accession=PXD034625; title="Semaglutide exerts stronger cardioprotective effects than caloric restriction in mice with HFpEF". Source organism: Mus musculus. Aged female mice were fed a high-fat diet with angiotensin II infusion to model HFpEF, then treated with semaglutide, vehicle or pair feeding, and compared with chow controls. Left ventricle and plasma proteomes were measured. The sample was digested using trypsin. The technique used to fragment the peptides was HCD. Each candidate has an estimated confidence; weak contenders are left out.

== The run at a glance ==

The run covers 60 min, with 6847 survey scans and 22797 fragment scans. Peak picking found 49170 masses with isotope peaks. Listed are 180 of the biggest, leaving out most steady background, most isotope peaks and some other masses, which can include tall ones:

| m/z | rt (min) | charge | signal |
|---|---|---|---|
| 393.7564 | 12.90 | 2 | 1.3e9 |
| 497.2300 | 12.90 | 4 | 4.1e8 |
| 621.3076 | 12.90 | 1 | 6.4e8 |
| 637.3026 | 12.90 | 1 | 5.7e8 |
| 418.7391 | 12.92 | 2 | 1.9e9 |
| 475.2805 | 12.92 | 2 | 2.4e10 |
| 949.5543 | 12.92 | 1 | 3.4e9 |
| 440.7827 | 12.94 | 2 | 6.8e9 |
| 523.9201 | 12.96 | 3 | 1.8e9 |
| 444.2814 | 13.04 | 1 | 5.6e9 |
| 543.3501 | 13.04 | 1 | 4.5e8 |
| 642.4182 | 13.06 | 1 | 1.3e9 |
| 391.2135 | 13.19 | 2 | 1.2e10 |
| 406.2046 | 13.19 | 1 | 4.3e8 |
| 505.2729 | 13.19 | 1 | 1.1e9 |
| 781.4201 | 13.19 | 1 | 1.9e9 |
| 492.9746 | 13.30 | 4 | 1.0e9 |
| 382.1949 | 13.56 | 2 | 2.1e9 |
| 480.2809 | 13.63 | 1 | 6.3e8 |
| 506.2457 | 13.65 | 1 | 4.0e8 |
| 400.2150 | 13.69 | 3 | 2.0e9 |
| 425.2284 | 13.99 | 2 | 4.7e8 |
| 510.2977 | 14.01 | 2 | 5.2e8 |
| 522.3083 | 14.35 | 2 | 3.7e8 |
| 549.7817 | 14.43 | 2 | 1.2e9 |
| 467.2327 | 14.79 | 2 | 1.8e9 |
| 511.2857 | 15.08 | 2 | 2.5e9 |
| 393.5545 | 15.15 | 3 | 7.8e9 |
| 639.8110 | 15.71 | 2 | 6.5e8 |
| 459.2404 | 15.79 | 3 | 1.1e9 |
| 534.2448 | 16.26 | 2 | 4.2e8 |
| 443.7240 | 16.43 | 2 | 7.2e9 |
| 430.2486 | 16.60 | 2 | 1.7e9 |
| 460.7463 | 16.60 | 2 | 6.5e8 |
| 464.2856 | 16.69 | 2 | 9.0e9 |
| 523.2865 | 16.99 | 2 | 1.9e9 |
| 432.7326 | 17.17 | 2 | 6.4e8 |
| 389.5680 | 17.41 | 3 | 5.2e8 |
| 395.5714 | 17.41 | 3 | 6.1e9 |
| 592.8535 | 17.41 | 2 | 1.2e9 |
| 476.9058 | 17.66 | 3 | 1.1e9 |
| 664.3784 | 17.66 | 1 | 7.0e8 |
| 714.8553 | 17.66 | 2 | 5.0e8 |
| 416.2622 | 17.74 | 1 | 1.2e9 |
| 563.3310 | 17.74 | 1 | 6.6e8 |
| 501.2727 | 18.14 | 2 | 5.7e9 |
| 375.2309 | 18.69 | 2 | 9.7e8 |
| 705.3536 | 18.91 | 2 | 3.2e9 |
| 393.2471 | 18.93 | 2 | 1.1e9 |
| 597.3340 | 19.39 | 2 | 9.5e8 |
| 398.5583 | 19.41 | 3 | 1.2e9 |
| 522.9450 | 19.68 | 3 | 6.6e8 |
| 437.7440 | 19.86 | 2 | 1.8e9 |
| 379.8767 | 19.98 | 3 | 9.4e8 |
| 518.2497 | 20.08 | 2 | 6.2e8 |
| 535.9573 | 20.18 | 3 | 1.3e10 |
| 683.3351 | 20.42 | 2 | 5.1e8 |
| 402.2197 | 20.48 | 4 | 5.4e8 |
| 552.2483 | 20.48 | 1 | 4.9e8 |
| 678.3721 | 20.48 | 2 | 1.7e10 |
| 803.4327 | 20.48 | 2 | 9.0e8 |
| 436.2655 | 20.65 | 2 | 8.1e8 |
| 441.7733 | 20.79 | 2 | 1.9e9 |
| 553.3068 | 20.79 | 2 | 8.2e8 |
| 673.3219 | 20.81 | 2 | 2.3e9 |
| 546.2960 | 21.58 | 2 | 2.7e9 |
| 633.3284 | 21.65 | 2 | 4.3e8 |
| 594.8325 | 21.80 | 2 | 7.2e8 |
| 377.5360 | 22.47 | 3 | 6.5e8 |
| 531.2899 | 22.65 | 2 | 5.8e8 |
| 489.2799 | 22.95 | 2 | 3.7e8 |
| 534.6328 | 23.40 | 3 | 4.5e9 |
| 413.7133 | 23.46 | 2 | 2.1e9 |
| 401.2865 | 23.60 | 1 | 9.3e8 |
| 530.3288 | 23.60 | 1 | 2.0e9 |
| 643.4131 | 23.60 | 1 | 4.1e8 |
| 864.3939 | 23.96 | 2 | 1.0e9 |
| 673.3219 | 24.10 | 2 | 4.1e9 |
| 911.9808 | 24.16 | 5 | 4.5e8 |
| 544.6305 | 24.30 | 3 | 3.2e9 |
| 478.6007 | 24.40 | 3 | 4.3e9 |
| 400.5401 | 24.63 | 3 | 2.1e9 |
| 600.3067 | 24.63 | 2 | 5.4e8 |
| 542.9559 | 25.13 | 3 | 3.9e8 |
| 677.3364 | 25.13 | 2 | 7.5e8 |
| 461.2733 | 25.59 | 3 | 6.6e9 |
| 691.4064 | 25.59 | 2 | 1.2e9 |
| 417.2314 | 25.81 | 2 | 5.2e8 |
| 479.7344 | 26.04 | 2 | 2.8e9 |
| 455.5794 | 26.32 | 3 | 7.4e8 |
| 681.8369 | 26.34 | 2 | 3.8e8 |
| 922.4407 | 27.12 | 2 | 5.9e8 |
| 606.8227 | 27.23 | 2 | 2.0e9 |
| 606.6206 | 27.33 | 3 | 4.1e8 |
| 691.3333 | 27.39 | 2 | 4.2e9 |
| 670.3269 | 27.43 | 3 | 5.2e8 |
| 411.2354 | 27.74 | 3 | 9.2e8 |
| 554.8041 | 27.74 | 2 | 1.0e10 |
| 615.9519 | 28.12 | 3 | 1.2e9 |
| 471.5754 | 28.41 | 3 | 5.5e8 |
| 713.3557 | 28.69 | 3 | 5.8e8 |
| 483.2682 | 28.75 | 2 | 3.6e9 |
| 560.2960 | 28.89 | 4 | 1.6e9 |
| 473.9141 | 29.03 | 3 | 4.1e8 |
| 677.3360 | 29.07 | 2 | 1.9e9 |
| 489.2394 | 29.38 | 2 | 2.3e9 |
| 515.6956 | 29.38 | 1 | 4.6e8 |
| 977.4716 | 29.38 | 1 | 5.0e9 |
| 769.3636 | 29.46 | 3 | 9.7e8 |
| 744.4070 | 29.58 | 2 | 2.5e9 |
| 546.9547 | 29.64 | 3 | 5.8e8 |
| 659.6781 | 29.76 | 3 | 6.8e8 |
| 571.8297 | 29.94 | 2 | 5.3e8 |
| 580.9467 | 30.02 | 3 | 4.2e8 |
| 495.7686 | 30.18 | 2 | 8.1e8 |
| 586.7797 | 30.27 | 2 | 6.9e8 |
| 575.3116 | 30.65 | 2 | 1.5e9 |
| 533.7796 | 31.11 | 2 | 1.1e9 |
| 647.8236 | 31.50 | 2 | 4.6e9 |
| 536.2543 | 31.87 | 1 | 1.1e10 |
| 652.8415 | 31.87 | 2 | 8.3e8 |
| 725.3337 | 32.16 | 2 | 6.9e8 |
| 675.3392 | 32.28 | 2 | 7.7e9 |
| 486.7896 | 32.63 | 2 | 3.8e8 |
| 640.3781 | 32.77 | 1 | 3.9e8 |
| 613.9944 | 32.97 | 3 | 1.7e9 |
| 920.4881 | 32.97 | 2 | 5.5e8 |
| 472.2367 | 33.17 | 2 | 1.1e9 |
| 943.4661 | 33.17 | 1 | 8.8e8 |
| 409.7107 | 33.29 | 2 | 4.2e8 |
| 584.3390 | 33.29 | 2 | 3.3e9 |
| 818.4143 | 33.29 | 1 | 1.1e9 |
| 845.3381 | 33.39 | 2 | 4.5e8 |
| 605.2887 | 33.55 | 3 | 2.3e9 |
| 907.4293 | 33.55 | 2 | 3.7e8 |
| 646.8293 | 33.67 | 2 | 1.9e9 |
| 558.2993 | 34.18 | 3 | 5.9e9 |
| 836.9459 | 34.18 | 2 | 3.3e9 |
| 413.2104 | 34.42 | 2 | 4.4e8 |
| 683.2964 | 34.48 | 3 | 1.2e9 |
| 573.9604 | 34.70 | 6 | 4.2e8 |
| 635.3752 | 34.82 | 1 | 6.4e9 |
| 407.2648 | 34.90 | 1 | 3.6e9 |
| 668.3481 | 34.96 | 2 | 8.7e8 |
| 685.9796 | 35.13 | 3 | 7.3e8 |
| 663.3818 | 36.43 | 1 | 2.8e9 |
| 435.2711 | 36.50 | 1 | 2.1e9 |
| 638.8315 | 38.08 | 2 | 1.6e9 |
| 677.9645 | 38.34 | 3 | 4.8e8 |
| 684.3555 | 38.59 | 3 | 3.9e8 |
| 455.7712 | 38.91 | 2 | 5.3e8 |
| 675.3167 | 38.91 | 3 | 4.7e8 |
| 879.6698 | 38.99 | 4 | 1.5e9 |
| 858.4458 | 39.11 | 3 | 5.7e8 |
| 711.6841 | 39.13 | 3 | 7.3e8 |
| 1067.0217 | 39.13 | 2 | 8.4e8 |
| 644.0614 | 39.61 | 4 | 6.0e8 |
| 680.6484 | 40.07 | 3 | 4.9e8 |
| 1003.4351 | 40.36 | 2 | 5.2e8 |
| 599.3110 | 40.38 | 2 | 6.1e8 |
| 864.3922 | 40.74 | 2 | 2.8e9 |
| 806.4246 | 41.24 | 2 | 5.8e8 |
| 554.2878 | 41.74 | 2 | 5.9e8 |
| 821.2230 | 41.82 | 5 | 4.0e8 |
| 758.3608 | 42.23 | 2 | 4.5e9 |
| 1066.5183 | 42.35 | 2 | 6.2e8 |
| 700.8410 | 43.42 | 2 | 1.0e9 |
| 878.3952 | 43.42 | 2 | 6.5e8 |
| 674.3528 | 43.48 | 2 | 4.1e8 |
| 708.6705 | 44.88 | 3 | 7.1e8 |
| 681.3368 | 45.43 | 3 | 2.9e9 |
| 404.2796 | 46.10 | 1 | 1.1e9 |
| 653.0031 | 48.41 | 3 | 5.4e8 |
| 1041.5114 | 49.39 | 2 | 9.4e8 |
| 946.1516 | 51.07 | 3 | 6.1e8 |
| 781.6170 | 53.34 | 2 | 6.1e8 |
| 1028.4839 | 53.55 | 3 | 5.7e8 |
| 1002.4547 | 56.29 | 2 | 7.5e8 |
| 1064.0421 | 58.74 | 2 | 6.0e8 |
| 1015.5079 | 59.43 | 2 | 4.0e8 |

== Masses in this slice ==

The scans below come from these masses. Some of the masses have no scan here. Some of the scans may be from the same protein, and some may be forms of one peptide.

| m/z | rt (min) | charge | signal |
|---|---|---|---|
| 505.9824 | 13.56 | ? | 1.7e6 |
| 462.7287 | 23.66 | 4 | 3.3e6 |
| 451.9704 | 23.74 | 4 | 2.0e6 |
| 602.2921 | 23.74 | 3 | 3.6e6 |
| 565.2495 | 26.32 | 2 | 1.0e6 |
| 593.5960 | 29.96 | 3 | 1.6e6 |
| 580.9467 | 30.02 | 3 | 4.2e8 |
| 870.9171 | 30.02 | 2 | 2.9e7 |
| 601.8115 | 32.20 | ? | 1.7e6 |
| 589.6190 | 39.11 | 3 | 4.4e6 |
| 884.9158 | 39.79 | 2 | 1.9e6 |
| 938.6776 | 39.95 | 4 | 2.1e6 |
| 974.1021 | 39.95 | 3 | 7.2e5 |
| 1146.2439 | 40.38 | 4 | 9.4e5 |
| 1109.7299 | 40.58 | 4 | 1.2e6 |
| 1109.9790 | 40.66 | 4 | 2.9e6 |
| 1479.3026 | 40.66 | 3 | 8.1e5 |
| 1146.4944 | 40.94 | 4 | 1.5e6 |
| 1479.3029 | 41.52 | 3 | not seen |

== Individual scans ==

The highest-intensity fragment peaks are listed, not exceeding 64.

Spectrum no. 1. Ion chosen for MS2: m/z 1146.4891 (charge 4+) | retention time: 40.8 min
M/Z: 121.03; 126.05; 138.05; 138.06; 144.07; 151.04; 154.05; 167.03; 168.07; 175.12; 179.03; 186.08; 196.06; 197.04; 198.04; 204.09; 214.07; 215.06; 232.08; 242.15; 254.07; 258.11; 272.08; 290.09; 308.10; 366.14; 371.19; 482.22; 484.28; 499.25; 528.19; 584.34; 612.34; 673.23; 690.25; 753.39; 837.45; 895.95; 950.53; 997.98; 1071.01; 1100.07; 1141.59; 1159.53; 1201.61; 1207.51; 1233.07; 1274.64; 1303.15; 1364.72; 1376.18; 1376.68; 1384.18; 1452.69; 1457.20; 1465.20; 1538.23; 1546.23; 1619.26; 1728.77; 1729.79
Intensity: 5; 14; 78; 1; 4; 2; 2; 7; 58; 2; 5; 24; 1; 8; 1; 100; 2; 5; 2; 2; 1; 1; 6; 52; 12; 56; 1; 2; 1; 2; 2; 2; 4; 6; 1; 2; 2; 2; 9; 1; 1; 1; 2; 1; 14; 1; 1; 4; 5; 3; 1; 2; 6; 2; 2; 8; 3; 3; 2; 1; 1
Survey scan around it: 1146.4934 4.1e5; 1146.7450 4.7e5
Peak identities:
175.12 y1 +R
242.15 b2 +LQ
371.19 b3 +E
499.25 b5 +GA
612.34 b6 +L
837.45 b8 +PQ
950.53 b9 +L
1364.72 b13
482.22 b5-NH3
584.34 a6
138.05 oxonium HexNAc fragment
144.07 oxonium HexNAc fragment
168.07 oxonium HexNAc-2H2O
186.08 oxonium HexNAc-H2O
204.09 oxonium HexNAc
290.09 oxonium NeuGc-H2O
308.10 oxonium NeuGc
366.14 oxonium HexHexNAc
528.19 oxonium Hex2HexNAc
1100.07 Y0^2
1201.61 Y1^2
1274.64 Y1+Fuc^2
1303.15 Y2^2
1376.18 Y2+Fuc^2
1384.18 Y3^2
1465.20 Y4^2
1546.23 Y5^2
258.11 int QE
1376.68 Y2+Fuc^2 isotope
Suggested sequence: LQEGALPQLPPGYPPHSGAN(+2382.82)R isolated at M+1 - fairly high

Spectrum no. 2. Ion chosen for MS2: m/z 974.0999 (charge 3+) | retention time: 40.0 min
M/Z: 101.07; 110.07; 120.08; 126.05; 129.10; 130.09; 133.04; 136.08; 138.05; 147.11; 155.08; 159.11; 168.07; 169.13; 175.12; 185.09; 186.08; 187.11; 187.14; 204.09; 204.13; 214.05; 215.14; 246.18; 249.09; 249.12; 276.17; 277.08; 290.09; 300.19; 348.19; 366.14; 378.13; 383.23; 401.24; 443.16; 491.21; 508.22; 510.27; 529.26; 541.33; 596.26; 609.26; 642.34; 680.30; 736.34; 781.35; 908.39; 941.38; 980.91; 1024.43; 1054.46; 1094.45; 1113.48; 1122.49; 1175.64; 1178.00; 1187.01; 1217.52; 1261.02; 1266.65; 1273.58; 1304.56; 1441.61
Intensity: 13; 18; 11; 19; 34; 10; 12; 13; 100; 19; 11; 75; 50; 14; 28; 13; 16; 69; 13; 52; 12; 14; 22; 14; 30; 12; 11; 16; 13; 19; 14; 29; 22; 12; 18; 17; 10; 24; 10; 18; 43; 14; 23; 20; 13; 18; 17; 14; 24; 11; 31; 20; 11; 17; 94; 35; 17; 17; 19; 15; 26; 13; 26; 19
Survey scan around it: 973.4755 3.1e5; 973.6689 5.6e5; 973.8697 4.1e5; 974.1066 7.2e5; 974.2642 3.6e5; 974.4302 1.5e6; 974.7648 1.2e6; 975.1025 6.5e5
Peak identities:
147.11 y1 +K
204.13 y2 +G
348.19 y4 +GS
508.22 y5 +C(+57.02)
609.26 y6 +T
680.30 y7 +A
781.35 y8 +T
941.38 y9 +C(+57.02)
1054.46 y10 +L
1217.52 y11 +Y
1304.56 y12 +S
1441.61 y13 +H
980.91 y17^2
1024.43 y18^2 +S
1122.49 y20^2 +PV
1187.01 y21^2 +E
187.11 b2 +SV
300.19 b3 +L
401.24 b4 +T
129.10 y1-H2O
130.09 y1-NH3
1113.48 y20-H2O^2
1178.00 y21-H2O^2
383.23 b4-H2O
159.11 a2
187.14 int LT-CO
215.14 int LT
249.09 int TM(+15.99)
277.08 int M(+15.99)E
378.13 int TM(+15.99)E
491.21 int LTM(+15.99)E
110.07 Imm-H
120.08 Imm-F
133.04 Imm-C(cam)
136.08 Imm-Y
Suggested sequence: SVLTM(+15.99)EPVSFENEHSYLC(+57.02)TATC(+57.02)GSGK - high

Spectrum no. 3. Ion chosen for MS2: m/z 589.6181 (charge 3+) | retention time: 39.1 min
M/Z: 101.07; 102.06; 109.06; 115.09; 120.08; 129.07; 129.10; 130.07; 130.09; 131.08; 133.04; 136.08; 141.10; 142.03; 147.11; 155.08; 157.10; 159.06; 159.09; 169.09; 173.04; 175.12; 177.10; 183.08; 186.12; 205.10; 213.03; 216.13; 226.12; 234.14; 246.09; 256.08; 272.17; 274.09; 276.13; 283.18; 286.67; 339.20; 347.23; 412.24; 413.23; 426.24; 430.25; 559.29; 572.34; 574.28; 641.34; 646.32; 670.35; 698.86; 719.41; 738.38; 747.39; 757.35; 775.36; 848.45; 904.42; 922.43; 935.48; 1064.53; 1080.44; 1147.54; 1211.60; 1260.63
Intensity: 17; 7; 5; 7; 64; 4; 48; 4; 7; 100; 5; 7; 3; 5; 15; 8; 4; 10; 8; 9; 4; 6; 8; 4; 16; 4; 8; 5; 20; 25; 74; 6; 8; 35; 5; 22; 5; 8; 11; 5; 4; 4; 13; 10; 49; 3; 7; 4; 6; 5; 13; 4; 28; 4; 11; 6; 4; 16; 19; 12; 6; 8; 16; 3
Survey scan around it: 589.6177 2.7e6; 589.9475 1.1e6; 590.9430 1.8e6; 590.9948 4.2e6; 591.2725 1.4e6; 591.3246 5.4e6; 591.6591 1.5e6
Peak identities:
147.11 y1 +K
234.14 y2 +S
347.23 y3 +I
572.34 y5 +PQ
286.67 y5^2
719.41 y6 +F
848.45 y7 +E
935.48 y8 +S
1064.53 y9 +E
1211.60 y10 +F
670.35 y11^2 +K
698.86 y12^2 +G
747.39 y13^2 +P
274.09 b2 +(+26.02)-SC(+57.02)
129.10 y1-H2O
130.09 y1-NH3
216.13 y2-H2O
109.06 y2-NH3^2
738.38 y13-H2O^2
256.08 b2-H2O
246.09 a2
155.08 int PG
186.12 int GK
226.12 int PQ
283.18 int PGK
339.20 int PQI
426.24 int PQIS
430.25 int PGKF
559.29 int PGKFE
646.32 int PGKFES
101.07 Imm-Q
102.06 Imm-E
120.08 Imm-F
133.04 Imm-C(cam)
Suggested sequence: (+26.02)-SC(+57.02)PGKFESEFPQISK - fairly high

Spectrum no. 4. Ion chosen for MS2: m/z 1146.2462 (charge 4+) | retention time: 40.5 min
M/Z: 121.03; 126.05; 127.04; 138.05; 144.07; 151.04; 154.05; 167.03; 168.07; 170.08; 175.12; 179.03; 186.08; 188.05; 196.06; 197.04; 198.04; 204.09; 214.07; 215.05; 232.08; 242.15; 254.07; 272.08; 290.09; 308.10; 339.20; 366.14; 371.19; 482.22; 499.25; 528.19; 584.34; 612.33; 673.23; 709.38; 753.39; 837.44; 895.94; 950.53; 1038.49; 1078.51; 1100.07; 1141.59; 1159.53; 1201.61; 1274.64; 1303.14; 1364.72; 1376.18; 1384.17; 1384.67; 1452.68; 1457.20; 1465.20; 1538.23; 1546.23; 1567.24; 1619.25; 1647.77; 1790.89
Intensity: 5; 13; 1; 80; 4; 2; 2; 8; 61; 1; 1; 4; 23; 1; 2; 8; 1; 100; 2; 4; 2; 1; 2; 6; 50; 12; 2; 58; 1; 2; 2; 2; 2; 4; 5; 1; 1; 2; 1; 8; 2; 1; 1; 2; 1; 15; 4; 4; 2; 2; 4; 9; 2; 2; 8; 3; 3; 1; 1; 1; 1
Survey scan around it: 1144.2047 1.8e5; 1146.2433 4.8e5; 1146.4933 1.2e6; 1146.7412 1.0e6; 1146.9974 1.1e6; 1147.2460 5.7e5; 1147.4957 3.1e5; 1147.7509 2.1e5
Peak identities:
175.12 y1 +R
242.15 b2 +LQ
371.19 b3 +E
499.25 b5 +GA
612.33 b6 +L
709.38 b7 +P
837.44 b8 +Q
950.53 b9 +L
1364.72 b13
482.22 b5-NH3
584.34 a6
138.05 oxonium HexNAc fragment
144.07 oxonium HexNAc fragment
168.07 oxonium HexNAc-2H2O
186.08 oxonium HexNAc-H2O
204.09 oxonium HexNAc
290.09 oxonium NeuGc-H2O
308.10 oxonium NeuGc
366.14 oxonium HexHexNAc
528.19 oxonium Hex2HexNAc
1100.07 Y0^2
1201.61 Y1^2
1274.64 Y1+Fuc^2
1303.14 Y2^2
1376.18 Y2+Fuc^2
1384.17 Y3^2
1465.20 Y4^2
1546.23 Y5^2
339.20 int LPQ
1384.67 Y3^2 isotope
Suggested sequence: LQEGALPQLPPGYPPHSGAN(+2382.82)R - fairly high

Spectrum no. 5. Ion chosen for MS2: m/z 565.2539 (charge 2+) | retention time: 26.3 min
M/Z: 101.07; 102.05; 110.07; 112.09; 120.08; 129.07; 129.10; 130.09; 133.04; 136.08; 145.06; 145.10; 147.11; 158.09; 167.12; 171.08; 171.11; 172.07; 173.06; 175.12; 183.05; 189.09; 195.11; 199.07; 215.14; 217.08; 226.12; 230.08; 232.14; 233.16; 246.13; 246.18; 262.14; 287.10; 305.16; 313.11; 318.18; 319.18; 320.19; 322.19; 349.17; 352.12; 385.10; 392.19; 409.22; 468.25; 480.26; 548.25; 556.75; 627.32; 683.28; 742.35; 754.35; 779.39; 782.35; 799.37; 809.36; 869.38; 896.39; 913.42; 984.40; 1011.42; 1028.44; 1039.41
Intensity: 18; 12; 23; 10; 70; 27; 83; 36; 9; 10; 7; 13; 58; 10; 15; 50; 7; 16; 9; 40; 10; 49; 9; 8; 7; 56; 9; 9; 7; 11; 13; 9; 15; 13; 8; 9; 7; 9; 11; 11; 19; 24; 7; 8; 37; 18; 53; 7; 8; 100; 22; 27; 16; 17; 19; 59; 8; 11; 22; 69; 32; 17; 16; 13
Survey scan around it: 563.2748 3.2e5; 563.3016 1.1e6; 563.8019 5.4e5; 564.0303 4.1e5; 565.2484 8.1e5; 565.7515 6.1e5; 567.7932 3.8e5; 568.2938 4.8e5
Peak identities:
175.12 y1 +R
322.19 y2 +F
409.22 y3 +S
480.26 y4 +A
627.32 y5 +F
742.35 y6 +D
799.37 y7 +G
913.42 y8 +N
1028.44 y9 +D
217.08 b2 +TD
158.09 y1-NH3
305.16 y2-NH3
392.19 y3-NH3
782.35 y7-NH3
896.39 y8-NH3
1011.42 y9-NH3
199.07 b2-H2O
313.11 b3-H2O
189.09 a2
145.06 int GD-CO
172.07 int NG
173.06 int GD
230.08 int DN
287.10 int DNG
112.09 Imm-R-NH3
120.08 Imm-F
Suggested sequence: TDNGDFASFR - fairly high

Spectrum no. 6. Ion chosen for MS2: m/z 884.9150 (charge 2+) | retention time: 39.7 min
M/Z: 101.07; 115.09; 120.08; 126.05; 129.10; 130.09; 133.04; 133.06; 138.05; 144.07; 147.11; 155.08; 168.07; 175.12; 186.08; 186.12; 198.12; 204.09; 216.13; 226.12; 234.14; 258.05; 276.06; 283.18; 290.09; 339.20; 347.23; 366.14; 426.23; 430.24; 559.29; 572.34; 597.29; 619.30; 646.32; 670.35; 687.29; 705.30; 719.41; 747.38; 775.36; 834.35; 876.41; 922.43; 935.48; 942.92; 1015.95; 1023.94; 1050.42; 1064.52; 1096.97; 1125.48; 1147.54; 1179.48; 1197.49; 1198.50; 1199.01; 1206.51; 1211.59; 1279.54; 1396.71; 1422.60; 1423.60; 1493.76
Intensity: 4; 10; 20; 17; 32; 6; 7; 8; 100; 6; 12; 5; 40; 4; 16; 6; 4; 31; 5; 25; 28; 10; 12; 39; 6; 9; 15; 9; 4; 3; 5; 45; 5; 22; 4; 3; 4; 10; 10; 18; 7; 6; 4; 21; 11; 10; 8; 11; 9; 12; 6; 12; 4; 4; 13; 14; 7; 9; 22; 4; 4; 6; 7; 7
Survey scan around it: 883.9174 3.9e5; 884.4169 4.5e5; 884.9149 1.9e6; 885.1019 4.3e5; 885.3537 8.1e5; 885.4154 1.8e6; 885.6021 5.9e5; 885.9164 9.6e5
Against scan 3, this peptide measures about 1.98 Da heavier. Recurring here: scan 3's y3, y5, y6, y8, y9, y10, y11^2 and y13^2. Moved by the same mass: scan 3's b2 to 276.06.
Peak identities:
147.11 y1 +K
234.14 y2 +S
347.23 y3 +I
572.34 y5 +PQ
719.41 y6 +F
935.48 y8 +SE
1064.52 y9 +E
1211.59 y10 +F
670.35 y11^2 +K
1396.71 y12 +G
1493.76 y13 +P
747.38 y13^2
276.06 b2 +S(+27.99)C(+57.02)
705.30 b6
834.35 b7 +E
1050.42 b9 +SE
1197.49 b10 +F
1422.60 b12 +PQ
129.10 y1-H2O
130.09 y1-NH3
216.13 y2-H2O
597.29 y10-H2O^2
258.05 b2-H2O
687.29 b6-H2O
1179.48 b10-H2O
283.18 int PGK
339.20 int PQI
426.23 int PQIS
430.24 int PGKF
559.29 int PGKFE
646.32 int PGKFES
101.07 Imm-Q
120.08 Imm-F
133.04 Imm-C(cam)
1198.50 b10 isotope
1423.60 b12 isotope
Suggested sequence: S(+27.99)C(+57.02)PGKFESEFPQISK - low / (+27.99)-SC(+57.02)PGKFESEFPQISK - very low

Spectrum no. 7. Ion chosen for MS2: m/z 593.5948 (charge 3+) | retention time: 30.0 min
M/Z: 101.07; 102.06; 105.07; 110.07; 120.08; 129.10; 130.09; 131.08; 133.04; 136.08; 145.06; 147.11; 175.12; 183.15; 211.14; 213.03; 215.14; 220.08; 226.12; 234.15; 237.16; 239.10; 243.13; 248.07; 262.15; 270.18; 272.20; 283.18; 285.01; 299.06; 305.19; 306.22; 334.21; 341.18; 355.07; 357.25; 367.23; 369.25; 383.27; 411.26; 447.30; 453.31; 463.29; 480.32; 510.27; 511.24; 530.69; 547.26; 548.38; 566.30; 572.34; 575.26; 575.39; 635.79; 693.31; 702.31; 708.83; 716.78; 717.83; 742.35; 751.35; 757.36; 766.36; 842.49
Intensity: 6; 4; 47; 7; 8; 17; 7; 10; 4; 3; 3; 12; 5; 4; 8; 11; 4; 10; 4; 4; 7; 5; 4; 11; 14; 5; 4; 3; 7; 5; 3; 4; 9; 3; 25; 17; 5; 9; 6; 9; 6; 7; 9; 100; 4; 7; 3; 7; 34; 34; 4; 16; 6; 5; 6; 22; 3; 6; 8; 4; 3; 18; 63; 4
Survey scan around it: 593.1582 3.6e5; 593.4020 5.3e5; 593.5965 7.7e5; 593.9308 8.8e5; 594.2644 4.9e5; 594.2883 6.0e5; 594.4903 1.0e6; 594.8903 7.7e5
Compared with scan 3, this peptide measures about 11.93 Da heavier. Recurring here: that scan's y1, y2 and y5.
Peak identities:
147.11 y1 +K
234.15 y2 +S
572.34 y5 +PQI
717.83 y12^2
766.36 y13^2 +P
511.24 y13^3
248.07 b2 +SC(+57.02)
530.69 b9^2
716.78 b12^2 +FPQ
129.10 y1-H2O
130.09 y1-NH3
708.83 y12-H2O^2
757.36 y13-H2O^2
220.08 a2
283.18 int PGK
101.07 Imm-Q
102.06 Imm-E
120.08 Imm-F
133.04 Imm-C(cam)
Suggested sequence: SC(+57.02)PGKFESEFPQISK with a calcium ion in place of two protons (+37.947 Da) (unlocalised) - fairly high

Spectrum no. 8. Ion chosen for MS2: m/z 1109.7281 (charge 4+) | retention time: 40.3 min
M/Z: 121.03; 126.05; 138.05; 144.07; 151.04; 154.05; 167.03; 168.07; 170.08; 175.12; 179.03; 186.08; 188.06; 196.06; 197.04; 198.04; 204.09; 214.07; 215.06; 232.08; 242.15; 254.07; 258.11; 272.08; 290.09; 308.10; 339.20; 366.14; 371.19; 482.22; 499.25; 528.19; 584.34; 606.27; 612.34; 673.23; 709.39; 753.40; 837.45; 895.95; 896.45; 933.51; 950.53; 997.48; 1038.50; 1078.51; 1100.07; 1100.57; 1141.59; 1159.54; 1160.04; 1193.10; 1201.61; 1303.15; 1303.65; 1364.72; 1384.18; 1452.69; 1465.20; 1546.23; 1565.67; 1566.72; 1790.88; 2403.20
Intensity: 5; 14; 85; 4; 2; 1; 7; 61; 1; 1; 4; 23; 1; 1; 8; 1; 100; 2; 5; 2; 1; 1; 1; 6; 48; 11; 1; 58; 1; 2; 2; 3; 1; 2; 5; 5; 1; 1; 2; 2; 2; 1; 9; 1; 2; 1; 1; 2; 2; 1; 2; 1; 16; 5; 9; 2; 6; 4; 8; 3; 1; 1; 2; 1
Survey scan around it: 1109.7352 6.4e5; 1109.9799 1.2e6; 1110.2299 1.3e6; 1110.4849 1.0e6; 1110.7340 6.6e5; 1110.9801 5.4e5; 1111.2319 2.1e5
Peak identities:
175.12 y1 +R
242.15 b2 +LQ
371.19 b3 +E
499.25 b5 +GA
612.34 b6 +L
709.39 b7 +P
837.45 b8 +Q
950.53 b9 +L
1364.72 b13
482.22 b5-NH3
933.51 b9-NH3
584.34 a6
138.05 oxonium HexNAc fragment
144.07 oxonium HexNAc fragment
168.07 oxonium HexNAc-2H2O
186.08 oxonium HexNAc-H2O
204.09 oxonium HexNAc
290.09 oxonium NeuGc-H2O
308.10 oxonium NeuGc
366.14 oxonium HexHexNAc
528.19 oxonium Hex2HexNAc
1100.07 Y0^2
1201.61 Y1^2
1303.15 Y2^2
1384.18 Y3^2
1465.20 Y4^2
1546.23 Y5^2
258.11 int QE
339.20 int LPQ
1100.57 Y0^2 isotope
1303.65 Y2^2 isotope
Suggested sequence: LQEGALPQLPPGYPPHSGAN(+2236.76)R - fairly high

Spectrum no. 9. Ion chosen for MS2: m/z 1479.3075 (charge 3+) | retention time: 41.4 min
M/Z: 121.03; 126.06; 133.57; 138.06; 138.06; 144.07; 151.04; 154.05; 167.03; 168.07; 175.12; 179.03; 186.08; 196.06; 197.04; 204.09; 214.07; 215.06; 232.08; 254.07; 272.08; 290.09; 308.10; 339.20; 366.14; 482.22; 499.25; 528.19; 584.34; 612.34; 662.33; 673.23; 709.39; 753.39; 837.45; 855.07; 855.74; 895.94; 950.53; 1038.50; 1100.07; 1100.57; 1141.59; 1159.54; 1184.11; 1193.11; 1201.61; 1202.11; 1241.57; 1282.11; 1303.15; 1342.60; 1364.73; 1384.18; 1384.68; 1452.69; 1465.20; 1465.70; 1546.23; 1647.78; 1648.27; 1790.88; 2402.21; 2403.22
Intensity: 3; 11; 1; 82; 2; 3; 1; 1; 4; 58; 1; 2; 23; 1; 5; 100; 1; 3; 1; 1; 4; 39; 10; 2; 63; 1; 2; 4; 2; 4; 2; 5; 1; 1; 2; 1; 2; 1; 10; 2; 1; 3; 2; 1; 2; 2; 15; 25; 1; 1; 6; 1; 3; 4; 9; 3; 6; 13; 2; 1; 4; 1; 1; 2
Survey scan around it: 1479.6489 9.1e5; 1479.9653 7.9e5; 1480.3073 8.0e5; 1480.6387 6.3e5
Peak identities:
175.12 y1 +R
499.25 b5
612.34 b6 +L
709.39 b7 +P
837.45 b8 +Q
950.53 b9 +L
1364.73 b13
482.22 b5-NH3
584.34 a6
138.06 oxonium HexNAc fragment
144.07 oxonium HexNAc fragment
168.07 oxonium HexNAc-2H2O
186.08 oxonium HexNAc-H2O
204.09 oxonium HexNAc
290.09 oxonium NeuGc-H2O
308.10 oxonium NeuGc
366.14 oxonium HexHexNAc
528.19 oxonium Hex2HexNAc
1100.07 Y0^2
1201.61 Y1^2
1303.15 Y2^2
1384.18 Y3^2
1465.20 Y4^2
1546.23 Y5^2
2402.21 Y1
339.20 int LPQ
1100.57 Y0^2 isotope
1202.11 Y1^2 isotope
1384.68 Y3^2 isotope
1465.70 Y4^2 isotope
2403.22 Y1 isotope
Suggested sequence: LQEGALPQLPPGYPPHSGAN(+2236.76)R - fairly high

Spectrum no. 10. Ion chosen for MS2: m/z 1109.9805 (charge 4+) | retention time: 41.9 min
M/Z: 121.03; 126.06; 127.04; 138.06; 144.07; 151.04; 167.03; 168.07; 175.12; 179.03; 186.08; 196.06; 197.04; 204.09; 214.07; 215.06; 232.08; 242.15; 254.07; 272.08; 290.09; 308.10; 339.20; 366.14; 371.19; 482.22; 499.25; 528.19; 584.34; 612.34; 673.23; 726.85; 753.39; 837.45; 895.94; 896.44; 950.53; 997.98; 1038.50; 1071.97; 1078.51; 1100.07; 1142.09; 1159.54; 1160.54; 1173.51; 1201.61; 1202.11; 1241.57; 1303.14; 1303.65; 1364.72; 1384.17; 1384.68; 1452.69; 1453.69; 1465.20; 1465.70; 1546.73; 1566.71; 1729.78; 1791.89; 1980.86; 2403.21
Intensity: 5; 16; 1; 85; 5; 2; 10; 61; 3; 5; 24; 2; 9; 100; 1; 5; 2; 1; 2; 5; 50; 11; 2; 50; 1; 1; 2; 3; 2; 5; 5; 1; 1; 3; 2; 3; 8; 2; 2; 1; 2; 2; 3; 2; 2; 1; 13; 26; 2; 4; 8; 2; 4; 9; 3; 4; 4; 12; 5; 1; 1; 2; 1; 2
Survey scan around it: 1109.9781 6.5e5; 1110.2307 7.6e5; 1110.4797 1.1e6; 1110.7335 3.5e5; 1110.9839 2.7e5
Peak identities:
175.12 y1 +R
242.15 b2 +LQ
371.19 b3 +E
499.25 b5 +GA
612.34 b6 +L
837.45 b8 +PQ
950.53 b9 +L
1364.72 b13
482.22 b5-NH3
584.34 a6
138.06 oxonium HexNAc fragment
144.07 oxonium HexNAc fragment
168.07 oxonium HexNAc-2H2O
186.08 oxonium HexNAc-H2O
204.09 oxonium HexNAc
290.09 oxonium NeuGc-H2O
308.10 oxonium NeuGc
366.14 oxonium HexHexNAc
528.19 oxonium Hex2HexNAc
1100.07 Y0^2
1201.61 Y1^2
1303.14 Y2^2
1384.17 Y3^2
1465.20 Y4^2
339.20 int LPQ
1202.11 Y1^2 isotope
1303.65 Y2^2 isotope
1384.68 Y3^2 isotope
1465.70 Y4^2 isotope
Suggested sequence: LQEGALPQLPPGYPPHSGAN(+2236.76)R isolated at M+1 - fairly high

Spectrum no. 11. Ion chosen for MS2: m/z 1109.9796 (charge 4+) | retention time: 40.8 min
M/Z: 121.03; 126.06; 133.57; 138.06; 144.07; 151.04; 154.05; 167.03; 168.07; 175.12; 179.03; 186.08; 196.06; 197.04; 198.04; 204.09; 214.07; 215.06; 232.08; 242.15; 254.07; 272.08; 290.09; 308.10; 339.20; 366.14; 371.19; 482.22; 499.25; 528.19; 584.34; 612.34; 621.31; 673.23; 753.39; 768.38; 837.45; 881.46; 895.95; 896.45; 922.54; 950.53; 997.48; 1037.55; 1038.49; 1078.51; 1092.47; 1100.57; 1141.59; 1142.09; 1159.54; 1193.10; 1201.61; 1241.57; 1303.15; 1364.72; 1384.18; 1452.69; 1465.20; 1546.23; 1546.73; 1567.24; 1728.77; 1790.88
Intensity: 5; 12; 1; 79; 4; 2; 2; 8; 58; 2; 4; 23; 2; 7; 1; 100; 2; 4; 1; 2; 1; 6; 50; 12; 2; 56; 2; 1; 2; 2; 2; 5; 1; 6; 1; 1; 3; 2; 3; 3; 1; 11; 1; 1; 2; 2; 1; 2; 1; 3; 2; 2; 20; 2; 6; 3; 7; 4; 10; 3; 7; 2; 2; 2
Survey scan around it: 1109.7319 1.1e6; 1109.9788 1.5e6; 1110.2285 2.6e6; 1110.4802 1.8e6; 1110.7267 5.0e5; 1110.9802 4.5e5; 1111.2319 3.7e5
Peak identities:
175.12 y1 +R
242.15 b2 +LQ
371.19 b3 +E
499.25 b5 +GA
612.34 b6 +L
837.45 b8 +PQ
950.53 b9 +L
1364.72 b13
482.22 b5-NH3
584.34 a6
922.54 a9
138.06 oxonium HexNAc fragment
144.07 oxonium HexNAc fragment
168.07 oxonium HexNAc-2H2O
186.08 oxonium HexNAc-H2O
204.09 oxonium HexNAc
290.09 oxonium NeuGc-H2O
308.10 oxonium NeuGc
366.14 oxonium HexHexNAc
528.19 oxonium Hex2HexNAc
1201.61 Y1^2
1303.15 Y2^2
1384.18 Y3^2
1465.20 Y4^2
1546.23 Y5^2
339.20 int LPQ
1546.73 Y5^2 isotope
Suggested sequence: LQEGALPQLPPGYPPHSGAN(+2236.76)R isolated at M+1 - fairly high

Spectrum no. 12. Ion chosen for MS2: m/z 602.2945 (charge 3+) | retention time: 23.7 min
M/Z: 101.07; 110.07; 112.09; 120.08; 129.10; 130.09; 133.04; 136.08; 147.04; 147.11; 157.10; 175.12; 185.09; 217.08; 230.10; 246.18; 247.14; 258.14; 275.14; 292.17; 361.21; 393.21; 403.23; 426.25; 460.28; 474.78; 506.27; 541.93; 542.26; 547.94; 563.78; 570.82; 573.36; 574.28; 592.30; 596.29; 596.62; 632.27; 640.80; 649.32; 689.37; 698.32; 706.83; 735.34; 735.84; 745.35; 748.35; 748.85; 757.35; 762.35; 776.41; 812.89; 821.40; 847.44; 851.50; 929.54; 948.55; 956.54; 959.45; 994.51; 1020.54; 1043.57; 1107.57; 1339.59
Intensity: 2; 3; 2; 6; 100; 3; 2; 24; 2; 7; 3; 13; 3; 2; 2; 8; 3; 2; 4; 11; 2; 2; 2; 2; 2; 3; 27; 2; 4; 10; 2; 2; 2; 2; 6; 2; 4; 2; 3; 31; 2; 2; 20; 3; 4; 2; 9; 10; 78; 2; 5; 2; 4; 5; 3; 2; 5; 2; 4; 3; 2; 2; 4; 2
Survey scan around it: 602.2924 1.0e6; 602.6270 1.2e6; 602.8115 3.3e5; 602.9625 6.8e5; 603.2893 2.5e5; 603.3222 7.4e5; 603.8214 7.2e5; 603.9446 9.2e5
Peak identities:
175.12 y1 +R
403.23 y3 +VE
506.27 y8^2
563.78 y9^2 +D
592.30 y10^2 +G
649.32 y11^2 +N
706.83 y12^2 +D
757.35 y13^2 +T
821.40 y14^2 +K
547.94 y14^3
292.17 b2 +YK
393.21 b3 +T
689.37 y5-NH3
776.41 y6-NH3
847.44 y7-NH3
994.51 y8-NH3
640.80 y11-NH3^2
698.32 y12-NH3^2
748.35 y13-H2O^2
748.85 y13-NH3^2
812.89 y14-NH3^2
275.14 b2-NH3
596.29 prec-H2O^3
596.62 prec-NH3^3
217.08 int TD
112.09 Imm-R-NH3
120.08 Imm-F
136.08 Imm-Y
Suggested sequence: YKTDNGDFASFRVER - high

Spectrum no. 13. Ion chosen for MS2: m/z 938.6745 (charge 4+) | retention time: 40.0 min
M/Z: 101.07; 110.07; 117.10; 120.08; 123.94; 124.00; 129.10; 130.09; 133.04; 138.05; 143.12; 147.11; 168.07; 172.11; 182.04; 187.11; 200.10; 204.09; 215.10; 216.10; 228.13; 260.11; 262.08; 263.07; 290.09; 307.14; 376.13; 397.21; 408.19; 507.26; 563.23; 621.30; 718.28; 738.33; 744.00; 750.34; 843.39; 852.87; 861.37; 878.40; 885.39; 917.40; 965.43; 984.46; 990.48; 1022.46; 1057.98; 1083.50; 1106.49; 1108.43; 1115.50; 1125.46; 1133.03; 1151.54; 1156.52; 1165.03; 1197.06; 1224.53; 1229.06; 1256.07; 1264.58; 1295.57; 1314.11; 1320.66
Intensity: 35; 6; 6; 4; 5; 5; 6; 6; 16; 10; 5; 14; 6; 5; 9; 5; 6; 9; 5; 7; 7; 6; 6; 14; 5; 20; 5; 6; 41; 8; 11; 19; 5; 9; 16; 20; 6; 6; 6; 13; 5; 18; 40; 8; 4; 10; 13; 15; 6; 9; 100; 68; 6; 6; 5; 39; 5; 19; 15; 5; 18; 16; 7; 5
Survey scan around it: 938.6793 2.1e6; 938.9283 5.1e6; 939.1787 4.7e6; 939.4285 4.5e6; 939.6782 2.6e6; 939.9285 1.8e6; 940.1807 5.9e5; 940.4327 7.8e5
Peak identities:
147.11 y1 +K
307.14 y2 +C(+57.02)
408.19 y3 +T
507.26 y4 +V
621.30 y5 +N
750.34 y6 +E
878.40 y7 +Q
965.43 y8 +S
1125.46 y9 +C(+57.02)
563.23 y9^2
1224.53 y10 +V
1295.57 y11 +A
263.07 b2 +DM(+15.99)
852.87 b15^2
917.40 b16^2 +E
1022.46 b18^2 +PL
1057.98 b19^2 +A
1115.50 b20^2 +D
744.00 b20^3
1165.03 b21^2 +V
1229.06 b22^2 +Q
1264.58 b23^2 +A
843.39 b23^3
1314.11 b24^2 +V
129.10 y1-H2O
130.09 y1-NH3
861.37 y7-NH3
1108.43 y9-NH3
1106.49 b20-H2O^2
1156.52 b21-NH3^2
1256.07 b23-NH3^2
172.11 int QA-CO
187.11 int DV-CO
200.10 int QA
215.10 int DV
216.10 int TN
228.13 int VQ
260.11 int VC(+57.02)
262.08 int TC(+57.02)
376.13 int C(+57.02)SQ
397.21 int PLAD
101.07 Imm-Q
110.07 Imm-H
120.08 Imm-F
133.04 Imm-C(cam)
Suggested sequence: DM(+15.99)TNGSC(+57.02)KPVNTFVHEPLADVQAVC(+57.02)SQENVTC(+57.02)K - high

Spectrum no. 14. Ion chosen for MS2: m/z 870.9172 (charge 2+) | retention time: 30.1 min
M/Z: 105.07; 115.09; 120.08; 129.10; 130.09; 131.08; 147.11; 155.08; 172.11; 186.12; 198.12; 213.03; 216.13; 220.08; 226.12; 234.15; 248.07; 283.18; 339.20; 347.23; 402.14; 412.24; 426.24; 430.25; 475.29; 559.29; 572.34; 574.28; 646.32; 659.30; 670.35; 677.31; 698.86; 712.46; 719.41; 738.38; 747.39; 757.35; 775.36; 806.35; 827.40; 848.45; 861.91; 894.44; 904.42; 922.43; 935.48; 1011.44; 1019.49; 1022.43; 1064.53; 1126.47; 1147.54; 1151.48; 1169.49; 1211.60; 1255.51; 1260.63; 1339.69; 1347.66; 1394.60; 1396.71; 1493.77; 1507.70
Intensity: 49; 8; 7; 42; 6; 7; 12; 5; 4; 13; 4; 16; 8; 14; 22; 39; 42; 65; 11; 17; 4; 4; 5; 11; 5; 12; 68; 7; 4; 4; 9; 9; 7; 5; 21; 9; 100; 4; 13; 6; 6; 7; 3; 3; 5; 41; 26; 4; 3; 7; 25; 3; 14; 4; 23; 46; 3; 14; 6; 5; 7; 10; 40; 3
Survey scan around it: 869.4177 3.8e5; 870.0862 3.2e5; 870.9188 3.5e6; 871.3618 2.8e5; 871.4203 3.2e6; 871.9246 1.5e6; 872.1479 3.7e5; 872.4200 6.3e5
Relative to scan 3, this peptide measures about 26.01 Da lighter. The peaks in common include that scan's y6, y7, y8, y9, y10, y11^2, y12^2 and y13^2. Moved by the same mass: that scan's b2 to 248.07.
Peak identities:
147.11 y1 +K
234.15 y2 +S
347.23 y3 +I
475.29 y4 +Q
572.34 y5 +P
719.41 y6 +F
848.45 y7 +E
935.48 y8 +S
1064.53 y9 +E
1211.60 y10 +F
1339.69 y11 +K
670.35 y11^2
1396.71 y12 +G
698.86 y12^2
1493.77 y13 +P
747.39 y13^2
827.40 y14^2 +C(+57.02)
248.07 b2 +SC(+57.02)
402.14 b4 +PG
677.31 b6 +KF
806.35 b7 +E
1022.43 b9 +SE
1169.49 b10 +F
1394.60 b12 +PQ
1507.70 b13 +I
129.10 y1-H2O
130.09 y1-NH3
216.13 y2-H2O
738.38 y13-H2O^2
659.30 b6-H2O
1151.48 b10-H2O
220.08 a2
861.91 prec-H2O^2
155.08 int PG
186.12 int GK
198.12 int PQ-CO
226.12 int PQ
283.18 int PGK
339.20 int PQI
426.24 int PQIS
430.25 int PGKF
559.29 int PGKFE
646.32 int PGKFES
120.08 Imm-F
Suggested sequence: SC(+57.02)PGKFESEFPQISK - high

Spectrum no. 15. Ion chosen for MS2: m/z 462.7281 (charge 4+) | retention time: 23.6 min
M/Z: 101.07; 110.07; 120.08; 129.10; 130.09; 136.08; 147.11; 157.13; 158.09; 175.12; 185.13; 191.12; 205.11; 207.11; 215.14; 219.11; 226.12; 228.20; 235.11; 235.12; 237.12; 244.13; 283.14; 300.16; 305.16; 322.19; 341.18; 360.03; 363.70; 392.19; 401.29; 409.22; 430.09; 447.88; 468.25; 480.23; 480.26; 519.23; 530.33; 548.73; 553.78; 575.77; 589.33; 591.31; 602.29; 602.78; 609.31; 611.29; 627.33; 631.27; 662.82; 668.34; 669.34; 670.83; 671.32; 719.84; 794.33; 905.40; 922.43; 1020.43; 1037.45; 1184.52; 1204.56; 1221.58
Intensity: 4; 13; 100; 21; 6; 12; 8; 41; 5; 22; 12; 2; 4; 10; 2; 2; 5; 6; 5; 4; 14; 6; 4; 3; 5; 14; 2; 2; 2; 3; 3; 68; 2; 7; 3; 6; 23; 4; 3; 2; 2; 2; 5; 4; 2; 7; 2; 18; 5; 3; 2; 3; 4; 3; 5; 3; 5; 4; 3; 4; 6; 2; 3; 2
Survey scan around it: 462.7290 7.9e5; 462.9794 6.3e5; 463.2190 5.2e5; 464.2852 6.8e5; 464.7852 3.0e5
Relative to scan 5, the neutral mass is about 718.39 Da heavier. The peaks in common include that scan's y1, y2, y3, y4 and y5.
Peak identities:
175.12 y1 +R
322.19 y2 +F
409.22 y3 +S
205.11 y3^2
480.26 y4 +A
627.33 y5 +F
185.13 b2 +AL
300.16 b3 +D
591.31 b5 +KY
468.25 b8^2 +KTD
553.78 b10^2 +NG
1221.58 b11 +D
611.29 b11^2
158.09 y1-NH3
305.16 y2-NH3
392.19 y3-NH3
609.31 y5-H2O
1204.56 b11-NH3
602.29 b11-H2O^2
602.78 b11-NH3^2
157.13 a2
191.12 int FA-CO
207.11 int SF-CO
219.11 int FA
235.11 int SF
244.13 int DK
120.08 Imm-F
136.08 Imm-Y
Suggested sequence: ALDKYKTDNGDFASFR - high

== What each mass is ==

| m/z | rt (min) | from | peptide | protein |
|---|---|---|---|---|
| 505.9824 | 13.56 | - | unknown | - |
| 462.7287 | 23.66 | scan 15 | ALDKYKTDNGDFASFR | Hrg |
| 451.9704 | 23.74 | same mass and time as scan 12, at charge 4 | YKTDNGDFASFRVER | Hrg |
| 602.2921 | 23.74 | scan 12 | YKTDNGDFASFRVER | Hrg |
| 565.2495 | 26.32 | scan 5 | TDNGDFASFR | Hrg |
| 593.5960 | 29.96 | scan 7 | SC(+57.02)PGKFESEFPQISK plus a calcium ion in place of two protons (+37.947 Da), site not determined | Hrg |
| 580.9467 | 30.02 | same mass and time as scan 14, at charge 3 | SC(+57.02)PGKFESEFPQISK | Hrg |
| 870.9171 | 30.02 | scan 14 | SC(+57.02)PGKFESEFPQISK | Hrg |
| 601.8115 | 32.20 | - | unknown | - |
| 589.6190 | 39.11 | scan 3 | (+26.02)-SC(+57.02)PGKFESEFPQISK | Hrg |
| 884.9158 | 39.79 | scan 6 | S(+27.99)C(+57.02)PGKFESEFPQISK (site uncertain) | Hrg |
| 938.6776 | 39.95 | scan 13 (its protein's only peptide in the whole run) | DM(+15.99)TNGSC(+57.02)KPVNTFVHEPLADVQAVC(+57.02)SQENVTC(+57.02)K | Rnase1 (rests on one peptide) |
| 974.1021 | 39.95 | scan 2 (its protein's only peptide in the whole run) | SVLTM(+15.99)EPVSFENEHSYLC(+57.02)TATC(+57.02)GSGK | Vcam1 (rests on one peptide) |
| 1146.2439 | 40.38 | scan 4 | LQEGALPQLPPGYPPHSGAN(+2382.82)R | Hrg |
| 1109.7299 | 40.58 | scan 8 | LQEGALPQLPPGYPPHSGAN(+2236.76)R | Hrg |
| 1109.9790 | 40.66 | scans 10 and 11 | LQEGALPQLPPGYPPHSGAN(+2236.76)R isolated at M+1 | Hrg |
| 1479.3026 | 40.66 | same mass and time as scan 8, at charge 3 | LQEGALPQLPPGYPPHSGAN(+2236.76)R | Hrg |
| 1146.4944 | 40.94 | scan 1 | LQEGALPQLPPGYPPHSGAN(+2382.82)R isolated at M+1 | Hrg |
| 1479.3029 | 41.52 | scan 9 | LQEGALPQLPPGYPPHSGAN(+2236.76)R | Hrg |

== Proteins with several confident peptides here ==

- Scans 1, 3, 4, 5, 6, 7, 8, 9, 10, 11, 12, 14 and 15: 5 peptides of Histidine-rich glycoprotein (Hrg, Q9ESB3). These scans cover residues 159-177, 303-323 and 503-517 of its 525 residues.